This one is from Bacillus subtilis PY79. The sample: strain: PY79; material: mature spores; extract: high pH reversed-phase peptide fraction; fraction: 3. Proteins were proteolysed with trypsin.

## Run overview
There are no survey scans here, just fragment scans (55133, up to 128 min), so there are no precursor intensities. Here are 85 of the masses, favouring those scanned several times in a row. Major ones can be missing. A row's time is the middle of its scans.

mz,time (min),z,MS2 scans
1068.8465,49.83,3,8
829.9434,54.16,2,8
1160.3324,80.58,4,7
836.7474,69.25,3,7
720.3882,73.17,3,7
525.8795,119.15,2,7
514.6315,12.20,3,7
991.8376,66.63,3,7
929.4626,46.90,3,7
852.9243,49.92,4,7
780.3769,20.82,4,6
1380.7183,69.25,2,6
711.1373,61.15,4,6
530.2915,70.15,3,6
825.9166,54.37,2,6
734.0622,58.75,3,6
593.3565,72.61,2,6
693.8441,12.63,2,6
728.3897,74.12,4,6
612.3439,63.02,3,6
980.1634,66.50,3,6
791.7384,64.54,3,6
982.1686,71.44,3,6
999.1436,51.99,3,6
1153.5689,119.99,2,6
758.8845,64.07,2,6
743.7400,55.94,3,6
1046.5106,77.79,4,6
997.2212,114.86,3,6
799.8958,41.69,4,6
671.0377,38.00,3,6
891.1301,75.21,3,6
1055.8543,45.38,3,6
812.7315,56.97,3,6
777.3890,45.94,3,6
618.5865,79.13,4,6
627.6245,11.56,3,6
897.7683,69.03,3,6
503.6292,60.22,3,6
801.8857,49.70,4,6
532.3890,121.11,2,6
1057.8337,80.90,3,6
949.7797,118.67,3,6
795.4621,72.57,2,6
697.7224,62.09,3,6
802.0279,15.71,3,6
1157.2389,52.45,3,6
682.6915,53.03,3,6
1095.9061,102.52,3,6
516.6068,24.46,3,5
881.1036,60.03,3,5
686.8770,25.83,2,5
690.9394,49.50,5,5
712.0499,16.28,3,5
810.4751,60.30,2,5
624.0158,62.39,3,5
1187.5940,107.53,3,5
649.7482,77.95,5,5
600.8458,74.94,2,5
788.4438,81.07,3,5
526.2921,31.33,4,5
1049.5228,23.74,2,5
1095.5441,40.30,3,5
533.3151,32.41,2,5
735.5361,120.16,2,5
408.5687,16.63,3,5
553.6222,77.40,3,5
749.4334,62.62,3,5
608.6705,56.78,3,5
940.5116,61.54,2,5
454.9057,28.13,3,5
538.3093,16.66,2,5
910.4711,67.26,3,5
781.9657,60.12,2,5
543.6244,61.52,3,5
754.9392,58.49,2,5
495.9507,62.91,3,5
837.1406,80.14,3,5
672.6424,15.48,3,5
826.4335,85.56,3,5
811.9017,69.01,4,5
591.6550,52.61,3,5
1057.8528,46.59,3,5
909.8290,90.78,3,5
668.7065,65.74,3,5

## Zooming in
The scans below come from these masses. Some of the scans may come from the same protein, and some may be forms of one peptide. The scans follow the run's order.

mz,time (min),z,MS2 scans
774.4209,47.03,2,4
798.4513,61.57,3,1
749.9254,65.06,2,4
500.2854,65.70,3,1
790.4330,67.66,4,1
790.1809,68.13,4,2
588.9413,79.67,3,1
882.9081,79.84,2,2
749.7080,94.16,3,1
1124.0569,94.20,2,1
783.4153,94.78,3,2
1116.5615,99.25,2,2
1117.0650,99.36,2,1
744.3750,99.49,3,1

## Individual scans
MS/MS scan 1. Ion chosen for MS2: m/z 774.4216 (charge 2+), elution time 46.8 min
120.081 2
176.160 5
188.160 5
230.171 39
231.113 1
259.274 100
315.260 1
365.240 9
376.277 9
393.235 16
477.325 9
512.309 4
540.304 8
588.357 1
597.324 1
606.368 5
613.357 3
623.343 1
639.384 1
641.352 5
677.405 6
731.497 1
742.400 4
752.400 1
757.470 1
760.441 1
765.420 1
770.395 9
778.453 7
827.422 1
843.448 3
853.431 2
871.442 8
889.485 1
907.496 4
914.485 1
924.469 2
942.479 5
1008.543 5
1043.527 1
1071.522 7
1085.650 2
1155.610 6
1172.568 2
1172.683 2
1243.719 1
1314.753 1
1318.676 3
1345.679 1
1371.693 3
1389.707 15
Labelled peaks:
376.28  y1 +K(+229.16)
477.33  y2 +T
606.37  y3 +E
677.41  y4 +A
778.45  y5 +T
907.50  y6 +E
1008.54  y7 +T
1155.61  y8 +F
393.24  b1 +(+229.16)-Y
540.30  b2 +F
641.35  b3 +T
770.40  b4 +E
871.44  b5 +T
942.48  b6 +A
1071.52  b7 +E
1172.57  b8 +T
588.36  y3-H2O
760.44  y5-H2O
889.49  y6-H2O
623.34  b3-H2O
853.43  b5-H2O
924.47  b6-H2O
365.24  a1
512.31  a2
613.36  a3
742.40  a4
843.45  a5
914.49  a6
1043.53  a7
765.42  prec-H2O++
120.08  imm F
230.17  tag ion
Candidate peptides:
1) (+229.16)-YFTETAETK(+229.16) (confidence 0.99)
Protein: Surfactin synthase subunit 2 (srfAB, Q04747)

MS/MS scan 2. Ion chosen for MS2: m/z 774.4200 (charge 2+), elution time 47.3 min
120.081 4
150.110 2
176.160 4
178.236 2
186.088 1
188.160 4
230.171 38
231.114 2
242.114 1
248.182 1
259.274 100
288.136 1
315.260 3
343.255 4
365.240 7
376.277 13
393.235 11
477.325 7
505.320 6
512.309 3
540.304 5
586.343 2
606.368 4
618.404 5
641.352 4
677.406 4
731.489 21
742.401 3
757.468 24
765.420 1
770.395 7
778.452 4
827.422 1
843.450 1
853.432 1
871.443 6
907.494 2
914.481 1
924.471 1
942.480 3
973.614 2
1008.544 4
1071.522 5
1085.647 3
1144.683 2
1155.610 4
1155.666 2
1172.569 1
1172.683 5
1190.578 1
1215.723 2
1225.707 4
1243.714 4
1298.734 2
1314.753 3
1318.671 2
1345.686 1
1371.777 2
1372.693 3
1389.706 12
The same precursor as scan 1 and at about the same time. Recurring here: scan 1's y1, y2, y3, y4, y5, y6, y7 and y8.
Labelled peaks:
376.28  y1 +K(+229.16)
477.33  y2 +T
606.37  y3 +E
677.41  y4 +A
778.45  y5 +T
907.49  y6 +E
1008.54  y7 +T
1155.61  y8 +F
393.24  b1 +(+229.16)-Y
540.30  b2 +F
641.35  b3 +T
770.40  b4 +E
871.44  b5 +T
942.48  b6 +A
1071.52  b7 +E
1172.57  b8 +T
853.43  b5-H2O
924.47  b6-H2O
365.24  a1
512.31  a2
742.40  a4
843.45  a5
914.48  a6
765.42  prec-H2O++
120.08  imm F
230.17  tag ion
Candidate peptides:
1) (+229.16)-YFTETAETK(+229.16) (confidence 0.99)
Protein: Surfactin synthase subunit 2 (srfAB, Q04747)

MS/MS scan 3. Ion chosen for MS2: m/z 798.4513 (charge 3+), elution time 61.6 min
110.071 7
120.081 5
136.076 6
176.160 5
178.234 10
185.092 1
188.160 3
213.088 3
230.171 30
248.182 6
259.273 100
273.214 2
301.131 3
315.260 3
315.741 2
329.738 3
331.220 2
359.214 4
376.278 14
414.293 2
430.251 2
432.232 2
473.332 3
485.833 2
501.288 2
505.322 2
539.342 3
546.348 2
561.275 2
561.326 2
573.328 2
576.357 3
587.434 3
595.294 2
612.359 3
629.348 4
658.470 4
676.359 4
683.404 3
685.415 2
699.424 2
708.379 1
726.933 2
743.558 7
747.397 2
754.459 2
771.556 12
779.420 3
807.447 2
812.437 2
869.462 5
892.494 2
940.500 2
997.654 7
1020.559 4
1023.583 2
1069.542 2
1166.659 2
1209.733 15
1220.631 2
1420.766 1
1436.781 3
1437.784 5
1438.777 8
Labelled peaks:
376.28  y1 +K(+229.16)
539.34  y2 +Y
812.44  y5 +SGE
869.46  y6 +G
940.50  y7 +A
1069.54  y8 +E
587.43  b1 +(+229.16)-K(+229.16)
658.47  b2 +A
329.74  b2++
771.56  b3 +L
997.65  b5 +PE
1209.73  b7 +PD
708.38  y4-NH3
743.56  a3
136.08  imm Y
230.17  tag ion
Candidate peptides:
1) (+229.16)-K(+229.16)ALPEPDIEAGSGEYK(+229.16) selected as M+2 (confidence 0.99)
Protein: Surfactin synthase subunit 2 (srfAB, Q04747) (or a close relative)

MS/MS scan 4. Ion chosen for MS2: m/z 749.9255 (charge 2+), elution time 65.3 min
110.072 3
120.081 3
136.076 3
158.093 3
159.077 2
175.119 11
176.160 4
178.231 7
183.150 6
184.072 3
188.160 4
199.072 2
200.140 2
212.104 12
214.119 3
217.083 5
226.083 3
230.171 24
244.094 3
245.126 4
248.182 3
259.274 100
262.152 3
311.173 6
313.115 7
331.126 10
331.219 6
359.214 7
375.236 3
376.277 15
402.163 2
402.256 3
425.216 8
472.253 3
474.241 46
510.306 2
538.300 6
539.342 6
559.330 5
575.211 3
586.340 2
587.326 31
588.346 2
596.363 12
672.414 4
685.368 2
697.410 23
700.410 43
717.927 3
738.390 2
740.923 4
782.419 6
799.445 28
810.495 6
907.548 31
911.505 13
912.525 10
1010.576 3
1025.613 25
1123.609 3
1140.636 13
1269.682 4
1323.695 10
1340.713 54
Labelled peaks:
175.12  y1 +R
262.15  y2 +S
375.24  y3 +I
588.35  y5 +VN
799.45  y7 +PN
912.53  y8 +I
1025.61  y9 +I
1140.64  y10 +D
359.21  b1 +(+229.16)-E
474.24  b2 +D
587.33  b3 +I
700.41  b4 +I
911.51  b6 +PN
1010.58  b7 +V
158.09  y1-NH3
245.13  y2-NH3
472.25  y4-NH3
685.37  y6-NH3
782.42  y7-NH3
1123.61  y10-NH3
331.22  a1
559.33  a3
672.41  a4
740.92  prec-H2O++
311.17  int. PNV
425.22  int. PNVN
538.30  int. PNVNI
230.17  tag ion
Candidate peptides:
1) (+229.16)-EDIIPNVNISR (confidence 0.99)
Protein: Surfactin synthase subunit 2 (srfAB, Q04747)

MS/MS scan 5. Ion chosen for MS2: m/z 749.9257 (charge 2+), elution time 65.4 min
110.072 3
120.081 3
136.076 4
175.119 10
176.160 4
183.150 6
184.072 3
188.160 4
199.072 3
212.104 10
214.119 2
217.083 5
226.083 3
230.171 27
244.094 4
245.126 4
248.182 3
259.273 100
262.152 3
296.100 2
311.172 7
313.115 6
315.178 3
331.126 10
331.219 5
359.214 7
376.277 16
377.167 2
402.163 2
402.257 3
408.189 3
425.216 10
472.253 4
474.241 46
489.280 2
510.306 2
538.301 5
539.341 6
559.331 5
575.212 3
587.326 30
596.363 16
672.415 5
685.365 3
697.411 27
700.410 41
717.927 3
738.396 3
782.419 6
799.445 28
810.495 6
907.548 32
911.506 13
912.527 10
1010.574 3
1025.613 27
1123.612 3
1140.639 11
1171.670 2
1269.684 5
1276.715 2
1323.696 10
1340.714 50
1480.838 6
The same precursor as scan 4 and at about the same time. Shared peaks include scan 4's b6, b7, y1, y2, y7, y8, y9 and y10.
Labelled peaks:
175.12  y1 +R
262.15  y2 +S
489.28  y4 +NI
799.45  y7 +PNV
912.53  y8 +I
1025.61  y9 +I
1140.64  y10 +D
359.21  b1 +(+229.16)-E
474.24  b2 +D
587.33  b3 +I
700.41  b4 +I
911.51  b6 +PN
1010.57  b7 +V
245.13  y2-NH3
472.25  y4-NH3
685.37  y6-NH3
782.42  y7-NH3
1123.61  y10-NH3
331.22  a1
559.33  a3
672.42  a4
311.17  int. PNV
425.22  int. PNVN
538.30  int. PNVNI
230.17  tag ion
Candidate peptides:
1) (+229.16)-EDIIPNVNISR (confidence 0.99)
Protein: Surfactin synthase subunit 2 (srfAB, Q04747)

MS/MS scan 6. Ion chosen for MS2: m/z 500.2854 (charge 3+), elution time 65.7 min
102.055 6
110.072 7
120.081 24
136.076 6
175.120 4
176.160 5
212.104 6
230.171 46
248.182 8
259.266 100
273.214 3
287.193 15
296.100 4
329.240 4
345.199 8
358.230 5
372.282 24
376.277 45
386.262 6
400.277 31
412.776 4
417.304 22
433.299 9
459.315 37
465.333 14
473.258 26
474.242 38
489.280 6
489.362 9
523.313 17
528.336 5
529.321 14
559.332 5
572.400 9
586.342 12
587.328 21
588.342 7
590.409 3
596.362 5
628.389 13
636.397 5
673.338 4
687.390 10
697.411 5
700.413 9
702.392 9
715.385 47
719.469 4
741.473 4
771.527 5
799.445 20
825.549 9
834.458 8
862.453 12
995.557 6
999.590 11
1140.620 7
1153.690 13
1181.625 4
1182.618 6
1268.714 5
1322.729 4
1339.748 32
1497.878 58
Same neutral mass as scan 4, at another charge and at about the same time. The peaks in common include scan 4's b2, b3, b4, y1, y5 and y7.
Labelled peaks:
175.12  y1 +R
489.28  y4 +NIS
588.34  y5 +V
702.39  y6 +N
799.45  y7 +P
474.24  b2 +(+229.16)-ED
587.33  b3 +I
700.41  b4 +I
559.33  a3
102.06  imm E
230.17  tag ion
Candidate peptides:
1) (+229.16)-EDIIPNVNISR (confidence 0.90)
Protein: Surfactin synthase subunit 2 (srfAB, Q04747)
Looks chimeric with: (+229.16)-QDLEFIM(+15.99)K(+229.16) (3+), giving y1 376.28, b2 473.26, y2 523.31, b3 586.34, y3 636.40, b4 715.39, b5 862.45, y7 1140.62

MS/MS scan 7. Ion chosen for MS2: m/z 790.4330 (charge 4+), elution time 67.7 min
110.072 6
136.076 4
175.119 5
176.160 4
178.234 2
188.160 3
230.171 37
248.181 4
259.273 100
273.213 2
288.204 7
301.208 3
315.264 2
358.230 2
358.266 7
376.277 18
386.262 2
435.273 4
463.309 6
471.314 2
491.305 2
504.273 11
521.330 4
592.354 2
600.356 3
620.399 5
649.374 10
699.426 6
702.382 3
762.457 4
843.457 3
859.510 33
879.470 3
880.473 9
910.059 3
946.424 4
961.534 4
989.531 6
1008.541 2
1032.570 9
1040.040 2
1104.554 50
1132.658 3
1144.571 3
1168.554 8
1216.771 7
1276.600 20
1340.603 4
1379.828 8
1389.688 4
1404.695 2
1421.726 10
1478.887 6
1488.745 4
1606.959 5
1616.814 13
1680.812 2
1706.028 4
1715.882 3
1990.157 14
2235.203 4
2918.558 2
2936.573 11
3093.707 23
Labelled peaks:
376.28  y1 +K(+229.16)
463.31  y2 +S
592.35  y3 +E
649.37  y4 +G
762.46  y5 +I
859.51  y6 +P
1216.77  y7 +K(+229.16)
1379.83  y8 +Y
1606.96  y10 +QV
1706.03  y11 +V
910.06  y12++ +I
1168.55  b7
1340.60  b9 +GD
1680.81  b12 +IVQ
358.27  y1-H2O
989.53  b6-CH4SO
1104.55  b7-CH4SO
1276.60  b9-CH4SO
1389.69  b10-CH4SO
1616.81  b12-CH4SO
1715.88  b13-CH4SO
620.40  int. VYK(+229.16)
136.08  imm Y
230.17  tag ion
Candidate peptides:
1) (+229.16)-M(+15.99)VYREEN(+0.98)GDIVQVYK(+229.16)PIGESK(+229.16) (confidence 0.95)
Protein: Surfactin synthase subunit 2 (srfAB, Q04747)

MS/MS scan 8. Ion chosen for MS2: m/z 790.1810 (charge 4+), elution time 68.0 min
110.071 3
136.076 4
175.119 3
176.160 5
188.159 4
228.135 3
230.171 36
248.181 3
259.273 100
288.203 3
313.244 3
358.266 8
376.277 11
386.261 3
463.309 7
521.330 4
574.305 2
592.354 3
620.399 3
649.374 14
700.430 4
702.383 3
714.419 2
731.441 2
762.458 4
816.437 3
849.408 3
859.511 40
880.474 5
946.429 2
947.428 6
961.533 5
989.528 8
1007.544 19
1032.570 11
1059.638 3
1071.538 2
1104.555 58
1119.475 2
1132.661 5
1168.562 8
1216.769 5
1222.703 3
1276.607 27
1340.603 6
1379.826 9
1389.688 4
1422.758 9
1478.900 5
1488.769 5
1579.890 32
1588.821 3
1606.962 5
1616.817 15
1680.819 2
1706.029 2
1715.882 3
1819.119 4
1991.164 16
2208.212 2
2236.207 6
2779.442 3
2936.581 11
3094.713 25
Compared with scan 7, the neutral mass is about 1.01 Da lighter. Shared peaks include scan 7's y3, y4, y5, y6, y7, y8, y10 and y11.
Labelled peaks:
376.28  y1 +K(+229.16)
463.31  y2 +S
592.35  y3 +E
649.37  y4 +G
762.46  y5 +I
859.51  y6 +P
1216.77  y7 +K(+229.16)
1379.83  y8 +Y
1478.90  y9 +V
1606.96  y10 +Q
1706.03  y11 +V
1819.12  y12 +I
1991.16  y14 +GD
358.27  y1-H2O
731.44  y9-NH3++
989.53  b6-CH4SO
620.40  int. VYK(+229.16)
136.08  imm Y
230.17  tag ion
Candidate peptides:
1) (+229.16)-M(+15.99)VYREENGDIVQVYK(+229.16)PIGESK(+229.16) (confidence 0.90)
Protein: Surfactin synthase subunit 2 (srfAB, Q04747)

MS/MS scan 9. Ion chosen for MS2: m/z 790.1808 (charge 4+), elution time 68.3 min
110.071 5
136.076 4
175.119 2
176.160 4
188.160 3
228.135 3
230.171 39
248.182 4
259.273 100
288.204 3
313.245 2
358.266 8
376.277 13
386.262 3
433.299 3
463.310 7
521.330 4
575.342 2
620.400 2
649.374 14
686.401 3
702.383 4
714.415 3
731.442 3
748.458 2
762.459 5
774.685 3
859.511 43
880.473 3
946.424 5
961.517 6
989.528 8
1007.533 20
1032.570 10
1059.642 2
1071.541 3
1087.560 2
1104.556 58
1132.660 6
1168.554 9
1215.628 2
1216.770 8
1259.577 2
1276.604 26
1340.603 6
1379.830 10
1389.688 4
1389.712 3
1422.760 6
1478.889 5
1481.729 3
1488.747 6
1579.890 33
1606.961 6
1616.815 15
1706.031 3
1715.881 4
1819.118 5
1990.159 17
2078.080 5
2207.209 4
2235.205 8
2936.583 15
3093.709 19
The same precursor as scan 8 and at about the same time. Shared peaks include scan 8's y4, y5, y6, y7, y8, y10, y11 and y12.
Labelled peaks:
376.28  y1 +K(+229.16)
463.31  y2 +S
649.37  y4 +GE
762.46  y5 +I
859.51  y6 +P
1216.77  y7 +K(+229.16)
1379.83  y8 +Y
1606.96  y10 +QV
1706.03  y11 +V
1819.12  y12 +I
358.27  y1-H2O
731.44  y9-NH3++
575.34  b3-CH4SO
989.53  b6-CH4SO
136.08  imm Y
230.17  tag ion
Candidate peptides:
1) (+229.16)-M(+15.99)VYREENGDIVQVYK(+229.16)PIGESK(+229.16) (confidence 0.90)
Protein: Surfactin synthase subunit 2 (srfAB, Q04747)

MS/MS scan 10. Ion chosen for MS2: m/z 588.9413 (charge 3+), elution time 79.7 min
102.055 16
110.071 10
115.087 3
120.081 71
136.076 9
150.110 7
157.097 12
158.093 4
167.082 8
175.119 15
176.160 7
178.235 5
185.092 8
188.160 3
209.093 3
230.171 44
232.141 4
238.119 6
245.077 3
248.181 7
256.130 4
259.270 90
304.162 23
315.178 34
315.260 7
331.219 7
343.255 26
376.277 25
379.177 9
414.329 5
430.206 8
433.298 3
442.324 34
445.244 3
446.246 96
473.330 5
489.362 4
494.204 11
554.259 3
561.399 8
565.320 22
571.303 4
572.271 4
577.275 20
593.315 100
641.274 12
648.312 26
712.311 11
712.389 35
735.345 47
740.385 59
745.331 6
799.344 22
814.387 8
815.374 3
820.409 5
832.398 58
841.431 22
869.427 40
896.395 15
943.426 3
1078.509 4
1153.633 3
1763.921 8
Labelled peaks:
175.12  y1 +R
232.14  y2 +G
379.18  y3 +M(+15.99)
494.20  y4 +D
641.27  y5 +F
712.31  y6 +A
799.34  y7 +S
896.40  y8 +P
331.22  b1 +(+229.16)-T
446.25  b2 +D
593.32  b3 +F
740.39  b4 +F
869.43  b5 +E
158.09  y1-NH3
315.18  y3-CH4SO
430.21  y4-CH4SO
577.28  y5-CH4SO
648.31  y6-CH4SO
735.35  y7-CH4SO
832.40  y8-CH4SO
565.32  a3
712.39  a4
841.43  a5
157.10  int. PS-CO
167.08  int. PS-H2O
185.09  int. PS
238.12  int. PSA-H2O
256.13  int. PSA
102.06  imm E
120.08  imm F
230.17  tag ion
Candidate peptides:
1) (+229.16)-TDFFEPSAFDM(+15.99)GR (confidence 0.99)
Protein: Surfactin synthase subunit 2 (srfAB, Q04747)

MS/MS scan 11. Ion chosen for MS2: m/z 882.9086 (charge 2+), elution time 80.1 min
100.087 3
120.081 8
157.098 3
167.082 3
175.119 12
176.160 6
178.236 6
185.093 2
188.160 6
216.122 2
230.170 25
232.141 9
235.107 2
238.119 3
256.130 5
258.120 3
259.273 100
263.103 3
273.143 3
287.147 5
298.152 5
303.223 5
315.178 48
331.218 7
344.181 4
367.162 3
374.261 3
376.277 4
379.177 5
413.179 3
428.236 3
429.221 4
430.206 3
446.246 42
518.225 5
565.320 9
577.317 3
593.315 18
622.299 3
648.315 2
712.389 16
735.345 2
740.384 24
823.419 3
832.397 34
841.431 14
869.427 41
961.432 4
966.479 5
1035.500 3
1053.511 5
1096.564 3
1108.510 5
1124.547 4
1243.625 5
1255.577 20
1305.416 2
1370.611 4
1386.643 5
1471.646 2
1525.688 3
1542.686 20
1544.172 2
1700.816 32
Same neutral mass as scan 10, in a different charge state and at about the same time. Recurring here: that scan's b1, b2, b3, b4, b5, y1, y2 and y3.
Labelled peaks:
175.12  y1 +R
232.14  y2 +G
379.18  y3 +M(+15.99)
331.22  b1 +(+229.16)-T
446.25  b2 +D
593.32  b3 +F
740.38  b4 +F
869.43  b5 +E
966.48  b6 +P
1053.51  b7 +S
1124.55  b8 +A
1386.64  b10 +FD
315.18  y3-CH4SO
430.21  y4-CH4SO
648.32  y6-CH4SO
735.35  y7-CH4SO
832.40  y8-CH4SO
1108.51  y10-CH4SO
1255.58  y11-CH4SO
1370.61  y12-CH4SO
428.24  b2-H2O
1035.50  b7-H2O
303.22  a1
565.32  a3
712.39  a4
841.43  a5
238.12  int. PSA-H2O
256.13  int. PSA
518.23  int. PSAFD
120.08  imm F
230.17  tag ion
Candidate peptides:
1) (+229.16)-TDFFEPSAFDM(+15.99)GR (confidence 0.99)
Protein: Surfactin synthase subunit 2 (srfAB, Q04747)

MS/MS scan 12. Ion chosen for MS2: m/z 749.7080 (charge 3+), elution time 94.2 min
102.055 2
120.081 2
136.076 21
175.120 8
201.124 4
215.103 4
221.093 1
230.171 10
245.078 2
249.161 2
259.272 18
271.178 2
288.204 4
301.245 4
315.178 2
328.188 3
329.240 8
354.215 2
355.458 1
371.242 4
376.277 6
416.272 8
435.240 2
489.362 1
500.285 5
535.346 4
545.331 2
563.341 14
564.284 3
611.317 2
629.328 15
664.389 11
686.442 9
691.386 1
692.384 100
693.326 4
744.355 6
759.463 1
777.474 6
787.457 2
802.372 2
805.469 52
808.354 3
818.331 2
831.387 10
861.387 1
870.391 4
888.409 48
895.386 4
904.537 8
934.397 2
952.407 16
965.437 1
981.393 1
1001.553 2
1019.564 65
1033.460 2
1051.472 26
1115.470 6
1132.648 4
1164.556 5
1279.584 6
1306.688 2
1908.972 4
Labelled peaks:
175.12  y1 +R
288.20  y2 +L
435.24  y3 +M(+15.99)
564.28  y4 +E
693.33  y5 +E
808.35  y6 +D
895.39  y7 +S
952.41  y8 +G
1115.47  y9 +Y
329.24  b1 +(+229.16)-V
416.27  b2 +S
563.34  b3 +F
692.38  b4 +E
805.47  b5 +I
904.54  b6 +V
1019.56  b7 +D
1132.65  b8 +L
271.18  y2-NH3
371.24  y3-CH4SO
500.29  y4-CH4SO
629.33  y5-CH4SO
744.36  y6-CH4SO
831.39  y7-CH4SO
888.41  y8-CH4SO
934.40  y8-H2O
1051.47  y9-CH4SO
1164.56  y10-CH4SO
1279.58  y11-CH4SO
545.33  b3-H2O
787.46  b5-H2O
1001.55  b7-H2O
301.25  a1
535.35  a3
664.39  a4
777.47  a5
215.10  int. VD
221.09  int. YG
245.08  int. DE
328.19  int. IVD
102.06  imm E
120.08  imm F
136.08  imm Y
230.17  tag ion
Candidate peptides:
1) (+229.16)-VSFEIVDLYGSDEEM(+15.99)LR (confidence 0.99)
Protein: Surfactin synthase subunit 2 (srfAB, Q04747)

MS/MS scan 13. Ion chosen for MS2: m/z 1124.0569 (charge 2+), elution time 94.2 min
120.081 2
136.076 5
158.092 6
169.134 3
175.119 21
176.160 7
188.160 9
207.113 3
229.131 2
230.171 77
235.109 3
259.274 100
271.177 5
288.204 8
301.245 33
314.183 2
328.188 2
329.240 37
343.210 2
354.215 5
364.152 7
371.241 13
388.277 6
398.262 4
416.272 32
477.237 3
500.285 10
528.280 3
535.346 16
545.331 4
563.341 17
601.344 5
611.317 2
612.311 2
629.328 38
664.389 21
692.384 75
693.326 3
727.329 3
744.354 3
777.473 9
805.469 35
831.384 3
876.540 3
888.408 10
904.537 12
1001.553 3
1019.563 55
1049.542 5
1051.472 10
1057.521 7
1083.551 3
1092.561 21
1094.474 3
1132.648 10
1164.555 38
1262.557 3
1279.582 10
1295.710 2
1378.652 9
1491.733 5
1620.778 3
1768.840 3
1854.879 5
Same neutral mass as scan 12, at another charge and at about the same time. The peaks in common include scan 12's b4, b5, b6, b7, b8, y1, y2 and y5.
Labelled peaks:
175.12  y1 +R
288.20  y2 +L
693.33  y5 +EEM(+15.99)
329.24  b1 +(+229.16)-V
416.27  b2 +S
563.34  b3 +F
692.38  b4 +E
805.47  b5 +I
904.54  b6 +V
1019.56  b7 +D
1132.65  b8 +L
1295.71  b9 +Y
158.09  y1-NH3
271.18  y2-NH3
371.24  y3-CH4SO
500.29  y4-CH4SO
629.33  y5-CH4SO
744.35  y6-CH4SO
831.38  y7-CH4SO
888.41  y8-CH4SO
1051.47  y9-CH4SO
1164.56  y10-CH4SO
1279.58  y11-CH4SO
1378.65  y12-CH4SO
1491.73  y13-CH4SO
1620.78  y14-CH4SO
1854.88  y16-CH4SO
398.26  b2-H2O
545.33  b3-H2O
1001.55  b7-H2O
301.25  a1
388.28  a2
535.35  a3
664.39  a4
777.47  a5
876.54  a6
207.11  int. SF-CO
235.11  int. SF
328.19  int. IVD
364.15  int. SFE
477.24  int. SFEI
120.08  imm F
136.08  imm Y
230.17  tag ion
Candidate peptides:
1) (+229.16)-VSFEIVDLYGSDEEM(+15.99)LR (confidence 0.99)
Protein: Surfactin synthase subunit 2 (srfAB, Q04747)

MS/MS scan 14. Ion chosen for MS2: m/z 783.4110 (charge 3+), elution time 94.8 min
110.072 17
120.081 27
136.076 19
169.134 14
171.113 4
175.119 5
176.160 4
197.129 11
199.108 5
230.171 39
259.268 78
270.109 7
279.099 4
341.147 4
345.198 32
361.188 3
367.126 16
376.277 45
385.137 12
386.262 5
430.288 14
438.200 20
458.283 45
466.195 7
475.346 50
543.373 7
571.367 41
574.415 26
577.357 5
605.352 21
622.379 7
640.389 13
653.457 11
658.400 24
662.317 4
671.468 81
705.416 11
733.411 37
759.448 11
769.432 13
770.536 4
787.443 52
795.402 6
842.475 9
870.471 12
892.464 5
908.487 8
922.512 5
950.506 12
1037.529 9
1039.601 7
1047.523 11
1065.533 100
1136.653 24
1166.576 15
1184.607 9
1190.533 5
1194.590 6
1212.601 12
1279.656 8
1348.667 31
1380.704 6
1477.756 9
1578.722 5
Labelled peaks:
175.12  y1 +R
795.40  y6
908.49  y7 +L
1037.53  y8 +E
1166.58  y9 +E
1279.66  y10 +I
1380.70  y11 +T
1477.76  y12 +P
345.20  b1 +(+229.16)-D
458.28  b2 +L
605.35  b3 +F
733.41  b4 +Q
870.47  b5 +H
430.29  a2
577.36  a3
705.42  a4
842.48  a5
110.07  imm H
120.08  imm F
136.08  imm Y
230.17  tag ion
Candidate peptides:
1) (+229.16)-DLFQHPTIEELTQYVER selected as M+1 (confidence 0.99)
Protein: Surfactin synthase subunit 2 (srfAB, Q04747) (or a close relative)

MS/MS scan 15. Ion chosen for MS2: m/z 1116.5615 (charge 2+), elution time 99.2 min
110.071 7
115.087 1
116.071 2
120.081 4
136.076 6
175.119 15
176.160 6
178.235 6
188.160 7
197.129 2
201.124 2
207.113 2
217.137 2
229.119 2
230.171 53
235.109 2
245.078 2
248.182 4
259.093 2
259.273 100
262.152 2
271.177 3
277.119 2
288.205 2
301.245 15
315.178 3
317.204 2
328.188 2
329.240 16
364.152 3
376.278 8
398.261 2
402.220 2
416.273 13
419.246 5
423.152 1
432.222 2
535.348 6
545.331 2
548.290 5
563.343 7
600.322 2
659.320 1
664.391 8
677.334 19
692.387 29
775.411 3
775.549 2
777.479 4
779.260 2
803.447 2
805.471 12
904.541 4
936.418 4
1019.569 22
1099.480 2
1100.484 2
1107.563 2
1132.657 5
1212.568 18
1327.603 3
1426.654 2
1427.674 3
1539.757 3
Labelled peaks:
175.12  y1 +R
288.21  y2 +L
419.25  y3 +M
548.29  y4 +E
677.33  y5 +E
936.42  y8 +GSD
1099.48  y9 +Y
1212.57  y10 +L
1327.60  y11 +D
1426.65  y12 +V
1539.76  y13 +I
329.24  b1 +(+229.16)-V
416.27  b2 +S
563.34  b3 +F
692.39  b4 +E
805.47  b5 +I
904.54  b6 +V
1019.57  b7 +D
1132.66  b8 +L
271.18  y2-NH3
402.22  y3-NH3
659.32  y5-H2O
398.26  b2-H2O
545.33  b3-H2O
301.25  a1
535.35  a3
664.39  a4
777.48  a5
1107.56  prec-NH3++
201.12  int. DL-CO
207.11  int. SF-CO
229.12  int. DL
235.11  int. SF
245.08  int. DE
259.09  int. EE
277.12  int. FE
328.19  int. IVD
364.15  int. SFE
423.15  int. YGSD
120.08  imm F
136.08  imm Y
230.17  tag ion
1100.48  y9 isotope
Candidate peptides:
1) (+229.16)-VSFEIVDLYGSDEEMLR selected as M+1 (confidence 0.99)
Protein: Surfactin synthase subunit 2 (srfAB, Q04747)

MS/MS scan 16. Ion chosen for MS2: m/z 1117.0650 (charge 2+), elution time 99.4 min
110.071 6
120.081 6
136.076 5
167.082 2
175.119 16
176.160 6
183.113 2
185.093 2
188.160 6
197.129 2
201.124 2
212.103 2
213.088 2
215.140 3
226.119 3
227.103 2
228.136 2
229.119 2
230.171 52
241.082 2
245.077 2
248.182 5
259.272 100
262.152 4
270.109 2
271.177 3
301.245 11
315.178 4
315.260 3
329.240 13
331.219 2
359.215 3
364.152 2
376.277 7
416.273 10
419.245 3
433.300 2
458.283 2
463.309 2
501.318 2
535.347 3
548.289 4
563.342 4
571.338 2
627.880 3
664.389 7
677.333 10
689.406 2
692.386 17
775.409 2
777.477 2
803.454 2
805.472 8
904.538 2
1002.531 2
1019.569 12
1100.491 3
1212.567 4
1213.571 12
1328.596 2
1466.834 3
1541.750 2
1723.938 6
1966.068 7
Labelled peaks:
175.12  y1 +R
419.25  y3 +ML
548.29  y4 +E
677.33  y5 +E
1212.57  y10
329.24  b1 +(+229.16)-V
416.27  b2 +S
563.34  b3 +F
692.39  b4 +E
805.47  b5 +I
904.54  b6 +V
1019.57  b7 +D
271.18  y2-NH3
301.25  a1
535.35  a3
664.39  a4
777.48  a5
364.15  int. SFE
120.08  imm F
136.08  imm Y
230.17  tag ion
1213.57  y10 isotope
Candidate peptides:
1) (+229.16)-VSFEIVDLYGSDEEMLR selected as M+2 (confidence 0.99)
Protein: Surfactin synthase subunit 2 (srfAB, Q04747)

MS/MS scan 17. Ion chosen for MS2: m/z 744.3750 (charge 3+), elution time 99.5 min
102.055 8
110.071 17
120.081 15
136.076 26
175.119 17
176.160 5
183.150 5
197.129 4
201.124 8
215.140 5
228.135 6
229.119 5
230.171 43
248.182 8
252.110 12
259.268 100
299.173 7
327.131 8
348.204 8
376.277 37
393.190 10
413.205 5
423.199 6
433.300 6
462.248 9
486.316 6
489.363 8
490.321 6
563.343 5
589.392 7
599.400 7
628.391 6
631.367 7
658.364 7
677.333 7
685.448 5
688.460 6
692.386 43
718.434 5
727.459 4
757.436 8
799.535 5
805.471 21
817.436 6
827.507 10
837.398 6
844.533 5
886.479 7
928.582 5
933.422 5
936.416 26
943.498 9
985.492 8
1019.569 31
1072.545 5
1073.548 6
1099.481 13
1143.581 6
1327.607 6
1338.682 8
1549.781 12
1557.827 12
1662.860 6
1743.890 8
Relative to scan 13, this peptide measures about 16.00 Da lighter. Shared peaks include scan 13's b3, b4, b5, b7 and y1. Moved by the same mass: that scan's y5 to 677.33.
Labelled peaks:
175.12  y1 +R
677.33  y5
936.42  y8 +GSD
1099.48  y9 +Y
563.34  b3 +(+229.16)-VSF
692.39  b4 +E
805.47  b5 +I
1019.57  b7 +VD
102.06  imm E
120.08  imm F
136.08  imm Y
230.17  tag ion
Candidate peptides:
1) (+229.16)-VSFEIVDLYGSDEEMLR (confidence 0.99)
Protein: Surfactin synthase subunit 2 (srfAB, Q04747)

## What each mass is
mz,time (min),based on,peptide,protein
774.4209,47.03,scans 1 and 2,(+229.16)-YFTETAETK(+229.16),srfAB
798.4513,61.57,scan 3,(+229.16)-K(+229.16)ALPEPDIEAGSGEYK(+229.16) selected as M+2,srfAB (or a close relative)
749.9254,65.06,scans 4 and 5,(+229.16)-EDIIPNVNISR,srfAB
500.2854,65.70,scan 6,(+229.16)-EDIIPNVNISR,srfAB
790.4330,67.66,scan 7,(+229.16)-M(+15.99)VYREEN(+0.98)GDIVQVYK(+229.16)PIGESK(+229.16),srfAB
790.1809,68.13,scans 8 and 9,(+229.16)-M(+15.99)VYREENGDIVQVYK(+229.16)PIGESK(+229.16),srfAB
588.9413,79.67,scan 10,(+229.16)-TDFFEPSAFDM(+15.99)GR,srfAB
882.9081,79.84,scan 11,(+229.16)-TDFFEPSAFDM(+15.99)GR,srfAB
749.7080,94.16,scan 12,(+229.16)-VSFEIVDLYGSDEEM(+15.99)LR,srfAB
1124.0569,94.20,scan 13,(+229.16)-VSFEIVDLYGSDEEM(+15.99)LR,srfAB
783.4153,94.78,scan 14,(+229.16)-DLFQHPTIEELTQYVER selected as M+1,srfAB (or a close relative)
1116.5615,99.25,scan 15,(+229.16)-VSFEIVDLYGSDEEMLR selected as M+1,srfAB
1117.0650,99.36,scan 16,(+229.16)-VSFEIVDLYGSDEEMLR selected as M+2,srfAB
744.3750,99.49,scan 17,(+229.16)-VSFEIVDLYGSDEEMLR,srfAB

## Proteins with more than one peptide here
- Scans 1, 2, 3, 4, 5, 6, 7, 8, 9, 10, 11, 12, 13, 14, 15, 16 and 17: 7 peptides of Surfactin synthase subunit 2 (srfAB, Q04747). These scans cover residues 3018-3033, 3090-3106, 3174-3211, 3395-3405, 3451-3459 and 3479-3491 of its 3583 residues. 2 of the peptides could also come from a close relative.